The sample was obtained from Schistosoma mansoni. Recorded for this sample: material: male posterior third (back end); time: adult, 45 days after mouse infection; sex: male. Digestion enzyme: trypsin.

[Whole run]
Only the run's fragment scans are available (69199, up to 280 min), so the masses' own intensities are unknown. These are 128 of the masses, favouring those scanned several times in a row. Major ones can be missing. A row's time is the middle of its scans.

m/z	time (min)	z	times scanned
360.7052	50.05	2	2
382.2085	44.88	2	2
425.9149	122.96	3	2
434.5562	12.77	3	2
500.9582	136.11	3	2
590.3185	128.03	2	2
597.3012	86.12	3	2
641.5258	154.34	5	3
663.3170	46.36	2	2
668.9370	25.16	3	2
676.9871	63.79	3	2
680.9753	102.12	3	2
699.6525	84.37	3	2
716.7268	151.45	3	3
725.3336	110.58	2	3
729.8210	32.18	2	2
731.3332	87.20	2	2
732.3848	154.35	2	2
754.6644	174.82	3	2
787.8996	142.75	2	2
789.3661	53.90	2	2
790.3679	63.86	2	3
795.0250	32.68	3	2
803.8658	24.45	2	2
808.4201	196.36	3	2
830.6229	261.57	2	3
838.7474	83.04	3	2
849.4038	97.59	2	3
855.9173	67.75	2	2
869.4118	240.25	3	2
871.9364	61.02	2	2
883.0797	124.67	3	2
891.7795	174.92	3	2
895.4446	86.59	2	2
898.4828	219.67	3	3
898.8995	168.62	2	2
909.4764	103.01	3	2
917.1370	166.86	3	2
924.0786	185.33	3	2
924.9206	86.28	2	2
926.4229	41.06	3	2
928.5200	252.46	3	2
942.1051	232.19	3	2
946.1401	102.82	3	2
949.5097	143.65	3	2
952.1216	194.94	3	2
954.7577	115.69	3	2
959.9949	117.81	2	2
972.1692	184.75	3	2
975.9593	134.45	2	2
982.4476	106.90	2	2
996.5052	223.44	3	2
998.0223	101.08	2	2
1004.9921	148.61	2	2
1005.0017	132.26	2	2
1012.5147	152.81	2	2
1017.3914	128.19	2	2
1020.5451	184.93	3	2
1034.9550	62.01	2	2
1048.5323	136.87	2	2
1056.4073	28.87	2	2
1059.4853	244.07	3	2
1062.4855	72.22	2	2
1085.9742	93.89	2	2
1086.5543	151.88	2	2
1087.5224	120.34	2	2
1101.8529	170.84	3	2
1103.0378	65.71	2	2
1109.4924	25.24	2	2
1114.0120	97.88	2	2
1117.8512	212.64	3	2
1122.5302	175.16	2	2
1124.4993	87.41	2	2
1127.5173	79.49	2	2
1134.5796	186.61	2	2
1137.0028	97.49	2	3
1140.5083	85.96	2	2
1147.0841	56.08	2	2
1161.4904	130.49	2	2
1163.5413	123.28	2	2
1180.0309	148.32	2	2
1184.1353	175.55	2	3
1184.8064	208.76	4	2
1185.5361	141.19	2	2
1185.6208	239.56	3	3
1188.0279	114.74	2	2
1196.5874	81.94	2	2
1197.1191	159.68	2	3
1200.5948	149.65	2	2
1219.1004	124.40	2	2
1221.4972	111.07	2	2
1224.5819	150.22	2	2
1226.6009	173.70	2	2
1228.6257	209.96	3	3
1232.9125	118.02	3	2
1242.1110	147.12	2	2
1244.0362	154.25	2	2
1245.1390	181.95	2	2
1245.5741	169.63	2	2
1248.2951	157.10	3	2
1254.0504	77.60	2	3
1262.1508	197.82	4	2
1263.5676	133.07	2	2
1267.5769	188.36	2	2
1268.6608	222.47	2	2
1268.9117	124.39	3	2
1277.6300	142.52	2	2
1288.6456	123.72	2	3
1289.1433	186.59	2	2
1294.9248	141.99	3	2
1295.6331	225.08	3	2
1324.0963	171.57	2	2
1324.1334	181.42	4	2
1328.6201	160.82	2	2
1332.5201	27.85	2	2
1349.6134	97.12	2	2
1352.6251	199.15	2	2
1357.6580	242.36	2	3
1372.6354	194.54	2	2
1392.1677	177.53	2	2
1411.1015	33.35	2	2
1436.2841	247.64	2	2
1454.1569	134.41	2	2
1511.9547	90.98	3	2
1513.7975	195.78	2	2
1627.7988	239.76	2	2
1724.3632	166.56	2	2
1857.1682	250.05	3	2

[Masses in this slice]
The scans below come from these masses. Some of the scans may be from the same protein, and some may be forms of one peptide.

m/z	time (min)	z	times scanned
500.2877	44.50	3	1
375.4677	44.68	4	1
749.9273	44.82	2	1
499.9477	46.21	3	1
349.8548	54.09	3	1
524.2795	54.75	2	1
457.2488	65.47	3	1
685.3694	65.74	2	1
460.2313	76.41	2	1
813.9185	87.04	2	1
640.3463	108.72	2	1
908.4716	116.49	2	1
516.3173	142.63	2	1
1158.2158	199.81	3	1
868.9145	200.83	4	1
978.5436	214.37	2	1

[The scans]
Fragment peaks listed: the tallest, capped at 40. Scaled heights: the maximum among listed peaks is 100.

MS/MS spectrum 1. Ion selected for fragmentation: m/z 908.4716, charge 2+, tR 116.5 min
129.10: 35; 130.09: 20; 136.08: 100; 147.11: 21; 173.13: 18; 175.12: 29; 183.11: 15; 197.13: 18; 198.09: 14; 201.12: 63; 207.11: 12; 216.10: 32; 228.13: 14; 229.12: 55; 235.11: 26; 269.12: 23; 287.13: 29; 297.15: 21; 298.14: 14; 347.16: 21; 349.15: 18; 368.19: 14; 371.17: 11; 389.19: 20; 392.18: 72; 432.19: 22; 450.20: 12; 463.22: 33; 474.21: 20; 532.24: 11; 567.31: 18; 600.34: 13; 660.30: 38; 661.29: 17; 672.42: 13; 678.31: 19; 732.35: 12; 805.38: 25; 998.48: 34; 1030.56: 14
Identified fragments: none made
Call: not identified

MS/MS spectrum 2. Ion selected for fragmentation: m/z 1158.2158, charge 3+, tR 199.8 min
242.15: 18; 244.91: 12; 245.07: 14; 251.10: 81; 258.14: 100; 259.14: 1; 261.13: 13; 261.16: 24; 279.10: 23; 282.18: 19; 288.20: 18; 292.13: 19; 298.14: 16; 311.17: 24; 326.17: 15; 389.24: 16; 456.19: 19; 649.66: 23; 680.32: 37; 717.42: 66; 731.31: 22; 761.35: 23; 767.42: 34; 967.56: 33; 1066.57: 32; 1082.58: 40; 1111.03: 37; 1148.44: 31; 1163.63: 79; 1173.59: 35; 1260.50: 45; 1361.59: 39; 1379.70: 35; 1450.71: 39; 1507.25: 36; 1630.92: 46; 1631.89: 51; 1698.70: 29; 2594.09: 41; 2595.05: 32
Identified fragments: y3+ +IEK 389.24, y7+ 717.42, y9+ +HI 967.56, y10+ +D 1082.58, b2+ +DY 279.10, b12+ 1361.59, y2-H2O+ 258.14, y11-H2O+ 1163.63, y13-H2O+ 1379.70, a2+ 251.10, int(IGA) 242.15
Call: DYSADC(+57.02)LAHNLTYQFLYESVDHIGASIIEK - 0.60

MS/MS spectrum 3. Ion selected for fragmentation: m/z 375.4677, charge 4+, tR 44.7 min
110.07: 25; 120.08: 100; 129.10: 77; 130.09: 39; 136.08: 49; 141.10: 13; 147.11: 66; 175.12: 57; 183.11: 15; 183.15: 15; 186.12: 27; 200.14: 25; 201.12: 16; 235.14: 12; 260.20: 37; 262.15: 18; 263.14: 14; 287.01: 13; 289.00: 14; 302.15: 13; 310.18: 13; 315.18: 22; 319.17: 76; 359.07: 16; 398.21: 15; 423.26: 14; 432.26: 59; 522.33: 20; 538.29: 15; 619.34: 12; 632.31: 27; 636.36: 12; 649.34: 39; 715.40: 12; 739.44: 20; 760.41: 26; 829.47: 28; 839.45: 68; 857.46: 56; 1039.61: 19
Identified fragments: y1+ +R 175.12, y2+ +S 262.15, y3+ +G 319.17, y4+ +I 432.26, y7+ +IPP 739.44, b4+ 398.21, b6+ +FS 632.31, b7+ +K 760.41, y3-NH3+ 302.15, F immonium 120.08
Call: RPSGFSKIPPIGSR - 0.90

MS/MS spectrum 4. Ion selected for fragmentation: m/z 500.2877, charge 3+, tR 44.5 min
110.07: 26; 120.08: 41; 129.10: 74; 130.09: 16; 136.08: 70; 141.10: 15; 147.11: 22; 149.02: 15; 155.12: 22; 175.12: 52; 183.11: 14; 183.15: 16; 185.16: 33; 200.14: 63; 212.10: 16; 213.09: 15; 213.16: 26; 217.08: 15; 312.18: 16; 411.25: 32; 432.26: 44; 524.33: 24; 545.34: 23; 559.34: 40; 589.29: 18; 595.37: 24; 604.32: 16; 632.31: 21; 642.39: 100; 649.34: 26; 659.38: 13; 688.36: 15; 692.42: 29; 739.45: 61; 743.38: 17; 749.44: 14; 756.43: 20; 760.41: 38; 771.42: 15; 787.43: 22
Identified fragments: y1+ +R 175.12, y4+ +IGS 432.26, y5+ +I 545.34, y6+ +P 642.39, y7+ +P 739.45, b6+ 632.31, b7+ +K 760.41, b7-NH3+ 743.38, a6+ 604.32, F immonium 120.08
Call: RPSGFSKPPIIGSR - 0.90

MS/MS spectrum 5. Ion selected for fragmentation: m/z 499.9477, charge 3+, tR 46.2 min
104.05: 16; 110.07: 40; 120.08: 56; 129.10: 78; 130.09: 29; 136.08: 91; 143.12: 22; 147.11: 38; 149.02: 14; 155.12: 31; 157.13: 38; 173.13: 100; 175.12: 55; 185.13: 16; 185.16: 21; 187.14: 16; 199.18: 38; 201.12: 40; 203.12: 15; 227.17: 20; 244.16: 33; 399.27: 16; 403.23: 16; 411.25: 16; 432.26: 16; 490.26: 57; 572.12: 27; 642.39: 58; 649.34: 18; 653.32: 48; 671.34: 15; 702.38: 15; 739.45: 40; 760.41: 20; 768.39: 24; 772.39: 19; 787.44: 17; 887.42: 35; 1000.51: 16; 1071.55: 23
Identified fragments: y1+ +K 147.11, y7+ 772.39, y8+ +D 887.42, y9+ +I 1000.51, y10+ +A 1071.55, b2+ +SI 201.12, y1-H2O+ 129.10, y1-NH3+ 130.09, a2+ 173.13, H immonium 110.07
Call: SILIAIDGSEHSKK - 0.90

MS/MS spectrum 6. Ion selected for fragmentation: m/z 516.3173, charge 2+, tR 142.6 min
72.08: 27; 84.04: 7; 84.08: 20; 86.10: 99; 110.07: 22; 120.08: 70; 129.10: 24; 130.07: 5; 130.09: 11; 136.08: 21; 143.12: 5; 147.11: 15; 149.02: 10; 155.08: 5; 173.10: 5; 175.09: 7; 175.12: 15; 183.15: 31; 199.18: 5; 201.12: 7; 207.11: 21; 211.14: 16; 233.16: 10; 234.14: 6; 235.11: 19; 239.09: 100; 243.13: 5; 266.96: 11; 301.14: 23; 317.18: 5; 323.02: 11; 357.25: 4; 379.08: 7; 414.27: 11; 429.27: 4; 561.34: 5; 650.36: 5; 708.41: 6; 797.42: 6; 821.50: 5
Identified fragments: y1+ +K 147.11, y3+ +PL 357.25, y4+ +G 414.27, y5+ +F 561.34, y6+ +F 708.41, y7+ +I 821.50, b2+ +PL 211.14, y1-H2O+ 129.10, y1-NH3+ 130.09, a2+ 183.15, K-NH3 immonium 84.08, L/I immonium 86.10, F immonium 120.08
Call: PLIFFGPLK - 0.95

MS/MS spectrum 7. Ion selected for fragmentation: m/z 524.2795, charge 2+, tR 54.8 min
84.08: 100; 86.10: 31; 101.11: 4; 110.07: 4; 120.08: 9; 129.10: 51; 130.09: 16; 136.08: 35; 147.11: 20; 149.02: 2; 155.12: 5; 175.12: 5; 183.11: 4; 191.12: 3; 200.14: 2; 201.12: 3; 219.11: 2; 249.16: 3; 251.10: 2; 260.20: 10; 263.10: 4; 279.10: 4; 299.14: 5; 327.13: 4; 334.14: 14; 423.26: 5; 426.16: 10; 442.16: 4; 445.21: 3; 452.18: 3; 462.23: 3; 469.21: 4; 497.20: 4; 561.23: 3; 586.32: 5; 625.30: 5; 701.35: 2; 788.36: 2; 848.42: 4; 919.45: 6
Identified fragments: y1+ +K 147.11, y2+ +L 260.20, y3+ +Y 423.26, y4+ +Y 586.32, y5+ +D 701.35, y6+ +F 848.42, y7+ +A 919.45, b2+ +KA 200.14, b4+ +FD 462.23, b5+ +Y 625.30, b6+ +Y 788.36, y1-H2O+ 129.10, y1-NH3+ 130.09, b2-NH3+ 183.11, b4-NH3+ 445.21, a1+ 101.11, int(AF-CO) 191.12, int(AF) 219.11, int(DY-CO) 251.10, int(FD) 263.10, int(DY) 279.10, int(YY-CO) 299.14, int(YY) 327.13, int(AFD) 334.14, int(FDY) 426.16, int(DYY) 442.16, int(AFDY) 497.20, K-NH3 immonium 84.08, L/I immonium 86.10, F immonium 120.08, Y immonium 136.08
Call: KAFDYYLK - 0.99

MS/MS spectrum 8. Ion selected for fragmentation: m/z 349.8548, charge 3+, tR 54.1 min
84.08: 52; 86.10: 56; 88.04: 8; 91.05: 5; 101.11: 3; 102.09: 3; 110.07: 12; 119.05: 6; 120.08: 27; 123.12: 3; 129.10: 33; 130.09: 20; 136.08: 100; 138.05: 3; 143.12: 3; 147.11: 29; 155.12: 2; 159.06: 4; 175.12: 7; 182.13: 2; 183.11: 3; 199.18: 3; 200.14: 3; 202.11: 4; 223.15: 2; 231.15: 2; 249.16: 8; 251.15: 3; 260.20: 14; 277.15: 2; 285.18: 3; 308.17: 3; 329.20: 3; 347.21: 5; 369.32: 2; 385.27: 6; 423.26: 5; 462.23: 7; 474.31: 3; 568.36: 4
Same neutral mass as scan 7, in a different charge state. The peaks in common include that scan's b2+, b4+, y1+, y2+ and y3+.
Identified fragments: y1+ +K 147.11, y2+ +L 260.20, y3+ +Y 423.26, b2+ +KA 200.14, b3+ +F 347.21, b4+ +D 462.23, y1-H2O+ 129.10, y1-NH3+ 130.09, b2-H2O+ 182.13, b2-NH3+ 183.11, b3-H2O+ 329.20, a1+ 101.11, int(YL-CO) 249.16, int(YL) 277.15, K-NH3 immonium 84.08, L/I immonium 86.10, D immonium 88.04, F immonium 120.08, Y immonium 136.08
Call: KAFDYYLK - 0.99

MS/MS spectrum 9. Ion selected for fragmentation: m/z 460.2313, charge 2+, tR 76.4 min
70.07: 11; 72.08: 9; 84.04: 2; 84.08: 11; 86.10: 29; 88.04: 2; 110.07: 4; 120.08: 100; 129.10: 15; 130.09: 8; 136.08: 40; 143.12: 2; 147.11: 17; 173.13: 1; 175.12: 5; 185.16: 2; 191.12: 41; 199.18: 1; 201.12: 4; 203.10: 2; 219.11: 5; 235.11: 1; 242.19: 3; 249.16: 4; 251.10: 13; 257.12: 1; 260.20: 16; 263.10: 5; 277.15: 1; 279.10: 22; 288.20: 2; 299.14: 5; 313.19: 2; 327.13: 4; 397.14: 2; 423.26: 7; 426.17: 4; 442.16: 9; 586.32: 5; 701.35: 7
Against scan 8, this peptide measures about 128.09 Da lighter. The peaks in common include that scan's y1+, y2+ and y3+. Shifted by that mass: that scan's b3+ to 219.11 (b2+ here).
Identified fragments: y1+ +K 147.11, y2+ +L 260.20, y3+ +Y 423.26, y4+ +Y 586.32, y5+ +D 701.35, b2+ +AF 219.11, y1-H2O+ 129.10, y1-NH3+ 130.09, y2-H2O+ 242.19, a2+ 191.12, int(FD-CO) 235.11, int(YL-CO) 249.16, int(DY-CO) 251.10, int(FD) 263.10, int(YL) 277.15, int(DY) 279.10, int(YY-CO) 299.14, int(YY) 327.13, int(FDY) 426.17, int(DYY) 442.16, K-NH3 immonium 84.08, L/I immonium 86.10, D immonium 88.04, F immonium 120.08, Y immonium 136.08
Call: AFDYYLK - 0.99

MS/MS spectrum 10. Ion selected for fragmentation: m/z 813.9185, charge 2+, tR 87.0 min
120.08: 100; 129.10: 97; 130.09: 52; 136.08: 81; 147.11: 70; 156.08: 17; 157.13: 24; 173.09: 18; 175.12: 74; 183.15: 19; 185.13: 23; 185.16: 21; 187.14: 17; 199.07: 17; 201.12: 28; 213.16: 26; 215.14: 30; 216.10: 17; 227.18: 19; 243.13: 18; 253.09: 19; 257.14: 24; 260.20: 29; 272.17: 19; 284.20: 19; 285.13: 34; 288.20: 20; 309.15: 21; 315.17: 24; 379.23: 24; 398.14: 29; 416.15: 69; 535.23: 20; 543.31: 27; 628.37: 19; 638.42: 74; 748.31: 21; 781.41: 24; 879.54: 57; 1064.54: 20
Identified fragments: y1+ +K 147.11, y2+ +I 260.20, y6+ 638.42, y9+ +PGS 879.54, b3+ +YDH 416.15, b6+ +FNA 748.31, y1-H2O+ 129.10, y1-NH3+ 130.09, b3-H2O+ 398.14, int(LA-CO) 157.13, int(LA) 185.13, int(DH) 253.09, int(HF-CO) 257.14, int(HF) 285.13, int(PPLA) 379.23, F immonium 120.08, Y immonium 136.08
Call: YDHFNAPGSPPLAIK - 0.90

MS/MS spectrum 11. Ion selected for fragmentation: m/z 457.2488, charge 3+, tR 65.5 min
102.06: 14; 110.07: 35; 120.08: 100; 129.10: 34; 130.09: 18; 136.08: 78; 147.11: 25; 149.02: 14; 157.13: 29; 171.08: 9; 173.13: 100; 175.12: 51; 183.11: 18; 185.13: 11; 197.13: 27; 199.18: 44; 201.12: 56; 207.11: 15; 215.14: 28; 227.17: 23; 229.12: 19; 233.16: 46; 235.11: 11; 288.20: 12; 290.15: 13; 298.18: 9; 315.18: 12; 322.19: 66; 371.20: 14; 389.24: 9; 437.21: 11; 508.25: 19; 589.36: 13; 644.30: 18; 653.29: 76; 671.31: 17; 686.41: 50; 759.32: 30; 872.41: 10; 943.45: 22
Against scan 5, the neutral mass is about 128.10 Da lighter. Recurring here: scan 5's b2+ and y1+. Moved by the same mass: that scan's y7+ to 644.30 (y6+ here), y8+ to 759.32 (y7+ here), y9+ to 872.41 (y8+ here), y10+ to 943.45 (y9+ here).
Identified fragments: y1+ +K 147.11, y3+ +HS 371.20, y6+ +GSE 644.30, y7+ +D 759.32, y8+ +I 872.41, y9+ +A 943.45, b2+ +SI 201.12, y1-H2O+ 129.10, y1-NH3+ 130.09, b2-H2O+ 183.11, a2+ 173.13, E immonium 102.06, H immonium 110.07
Call: SILIAIDGSEHSK - 0.99

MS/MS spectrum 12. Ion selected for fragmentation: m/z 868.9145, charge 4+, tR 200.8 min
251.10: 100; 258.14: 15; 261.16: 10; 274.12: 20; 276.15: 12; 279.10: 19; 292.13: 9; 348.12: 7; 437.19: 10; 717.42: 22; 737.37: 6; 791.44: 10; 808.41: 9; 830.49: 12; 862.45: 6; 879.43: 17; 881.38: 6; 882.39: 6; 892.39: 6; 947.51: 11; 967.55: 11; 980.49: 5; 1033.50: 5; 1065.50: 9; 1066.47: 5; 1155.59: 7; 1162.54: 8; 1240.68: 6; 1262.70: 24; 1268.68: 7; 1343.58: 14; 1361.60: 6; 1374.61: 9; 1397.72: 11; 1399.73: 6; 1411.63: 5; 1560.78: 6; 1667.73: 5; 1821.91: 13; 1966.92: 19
Identified fragments: y2+ +EK 276.15, y7+ 717.42, y8+ +I 830.49, y9+ +H 967.55, y12+ +SVD 1268.68, y13+ +E 1397.72, y14+ +Y 1560.78, b2+ +DY 279.10, y2-H2O+ 258.14, b3-H2O+ 348.12, a2+ 251.10, int(FL) 261.16, int(C(+57.02)L) 274.12, int(YQ) 292.13
Call: DYSADC(+57.02)LAHNLTYQFLYESVDHIGASIIEK - 0.90

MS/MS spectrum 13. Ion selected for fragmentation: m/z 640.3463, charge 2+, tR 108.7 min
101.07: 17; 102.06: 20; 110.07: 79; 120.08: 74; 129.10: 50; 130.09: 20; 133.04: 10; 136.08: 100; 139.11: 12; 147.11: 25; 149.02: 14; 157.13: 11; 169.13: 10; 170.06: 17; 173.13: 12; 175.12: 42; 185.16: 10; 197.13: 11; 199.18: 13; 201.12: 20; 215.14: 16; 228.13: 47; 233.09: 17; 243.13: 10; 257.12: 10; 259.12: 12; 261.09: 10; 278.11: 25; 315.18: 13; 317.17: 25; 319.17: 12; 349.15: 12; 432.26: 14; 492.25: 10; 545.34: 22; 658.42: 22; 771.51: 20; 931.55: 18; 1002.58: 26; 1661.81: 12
Identified fragments: y1+ +R 175.12, y3+ +GS 319.17, y4+ +I 432.26, y5+ +I 545.34, y6+ +I 658.42, y7+ +L 771.51, y8+ +C(+57.02) 931.55, y9+ +A 1002.58, b2+ +YN 278.11, b3+ +A 349.15, b2-NH3+ 261.09, C(cam) immonium 133.04, Y immonium 136.08
Call: YNAC(+57.02)LIIIGSR - 0.99

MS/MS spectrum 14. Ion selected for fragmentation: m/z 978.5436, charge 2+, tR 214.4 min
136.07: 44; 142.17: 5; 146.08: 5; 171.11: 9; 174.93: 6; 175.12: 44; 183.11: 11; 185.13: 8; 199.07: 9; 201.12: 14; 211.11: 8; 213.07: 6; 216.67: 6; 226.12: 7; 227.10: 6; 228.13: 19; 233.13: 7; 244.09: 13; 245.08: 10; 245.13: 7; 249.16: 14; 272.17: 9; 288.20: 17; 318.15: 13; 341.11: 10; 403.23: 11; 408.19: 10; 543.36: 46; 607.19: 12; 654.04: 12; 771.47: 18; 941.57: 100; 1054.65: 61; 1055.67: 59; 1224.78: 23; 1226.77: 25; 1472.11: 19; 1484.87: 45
Identified fragments: y1+ +R 175.12, y2+ +L 288.20, y5+ +AIA 543.36, y7+ +LD 771.47, y9+ +GL 941.57, y10+ +I 1054.65, y12+ +GI 1224.78, y14+ +PY 1484.87, b2+ +LN 228.13, b2-NH3+ 211.11, int(GI) 171.11, int(AI) 185.13, int(NE) 244.09, int(ED) 245.08, int(PYG) 318.15, Y immonium 136.07
Call: LNEDPYGIIGLLDAIALR - 0.99

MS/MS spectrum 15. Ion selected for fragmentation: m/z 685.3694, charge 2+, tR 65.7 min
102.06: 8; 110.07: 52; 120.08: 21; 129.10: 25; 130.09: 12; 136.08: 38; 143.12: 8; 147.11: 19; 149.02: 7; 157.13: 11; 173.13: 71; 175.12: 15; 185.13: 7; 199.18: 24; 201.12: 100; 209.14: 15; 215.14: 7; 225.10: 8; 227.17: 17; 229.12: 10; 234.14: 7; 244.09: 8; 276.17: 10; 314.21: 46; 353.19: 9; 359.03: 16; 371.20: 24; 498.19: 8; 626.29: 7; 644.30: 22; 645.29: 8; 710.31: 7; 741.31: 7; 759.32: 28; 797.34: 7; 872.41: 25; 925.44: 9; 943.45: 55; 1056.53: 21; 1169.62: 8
Same neutral mass as scan 11, at another charge and at about the same time. The peaks in common include scan 11's b2+, y1+, y3+, y6+, y7+, y8+ and y9+.
Identified fragments: y1+ +K 147.11, y2+ +S 234.14, y3+ +H 371.20, y6+ +GSE 644.30, y7+ +D 759.32, y8+ +I 872.41, y9+ +A 943.45, y10+ +I 1056.53, y11+ +L 1169.62, b2+ +SI 201.12, b3+ +L 314.21, y1-H2O+ 129.10, y1-NH3+ 130.09, y3-H2O+ 353.19, y6-H2O+ 626.29, y7-H2O+ 741.31, y9-H2O+ 925.44, a2+ 173.13, int(IA-CO) 157.13, int(IA) 185.13, int(IL-CO) 199.18, int(HS) 225.10, int(IL) 227.17, int(ID) 229.12, E immonium 102.06, H immonium 110.07
Call: SILIAIDGSEHSK - 0.99

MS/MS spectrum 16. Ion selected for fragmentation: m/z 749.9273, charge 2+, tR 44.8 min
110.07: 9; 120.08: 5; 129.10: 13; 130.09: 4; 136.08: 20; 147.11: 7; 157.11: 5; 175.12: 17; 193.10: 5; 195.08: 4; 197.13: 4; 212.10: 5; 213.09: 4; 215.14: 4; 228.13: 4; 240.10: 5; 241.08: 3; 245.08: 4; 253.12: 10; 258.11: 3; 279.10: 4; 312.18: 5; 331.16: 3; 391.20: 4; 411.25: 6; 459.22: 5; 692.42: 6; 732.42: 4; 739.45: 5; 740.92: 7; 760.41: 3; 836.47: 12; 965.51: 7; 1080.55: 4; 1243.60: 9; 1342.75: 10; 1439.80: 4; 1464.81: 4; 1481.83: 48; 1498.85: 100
Same neutral mass as scan 3, at another charge and at about the same time. Shared peaks include that scan's b7+, y1+ and y7+.
Identified fragments: y1+ +R 175.12, y7+ 739.45, y13+ 1342.75, b7+ 760.41, y1-H2O+ 157.11, a7+ 732.42, parent-H2O++ 740.92, parent+ 1498.85, F immonium 120.08
Call: RPSGFSKIPPIGSR - 0.60

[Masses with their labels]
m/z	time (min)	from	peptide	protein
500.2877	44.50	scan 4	RPSGFSKPPIIGSR	Smp_200240 (G4V5S1)
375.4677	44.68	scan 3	RPSGFSKIPPIGSR	Usp domain-containing protein (G4V5S2)
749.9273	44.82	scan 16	RPSGFSKIPPIGSR (uncertain)	Usp domain-containing protein (G4V5S2), if the peptide is right
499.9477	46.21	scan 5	SILIAIDGSEHSKK	Smp_200240 (G4V5S1)
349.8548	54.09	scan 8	KAFDYYLK	Smp_200240 (G4V5S1)
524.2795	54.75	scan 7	KAFDYYLK	Smp_200240 (G4V5S1)
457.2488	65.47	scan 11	SILIAIDGSEHSK	Smp_200240 (G4V5S1)
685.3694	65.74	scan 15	SILIAIDGSEHSK	Smp_200240 (G4V5S1)
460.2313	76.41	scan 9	AFDYYLK	Smp_200240 (G4V5S1)
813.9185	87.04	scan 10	YDHFNAPGSPPLAIK	Nuclear protein localization, putative (C4Q7T4)
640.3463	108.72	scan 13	YNAC(+57.02)LIIIGSR	Smp_200240 (G4V5S1)
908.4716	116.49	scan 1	not assigned	-
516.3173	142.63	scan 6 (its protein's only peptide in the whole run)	PLIFFGPLK	Cell polarity protein (A0A3Q0KPB9) (rests on one peptide)
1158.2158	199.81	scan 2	DYSADC(+57.02)LAHNLTYQFLYESVDHIGASIIEK (uncertain)	Smp_200240 (G4V5S1), if the peptide is right
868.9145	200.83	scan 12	DYSADC(+57.02)LAHNLTYQFLYESVDHIGASIIEK	Smp_200240 (G4V5S1)
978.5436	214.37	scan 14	LNEDPYGIIGLLDAIALR	Nuclear protein localization, putative (C4Q7T4)

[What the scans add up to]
- Scans 4, 5, 7, 8, 9, 11, 12, 13 and 15: 7 peptides of Smp_200240 (G4V5S1). These scans cover residues 5-39, 92-121 and 125-135 of its 174 residues. Scan 2 may belong here too.
- Scans 10 and 14: 2 peptides of Nuclear protein localization, putative (C4Q7T4). These scans cover residues 260-274 and 548-565 of its 692 residues.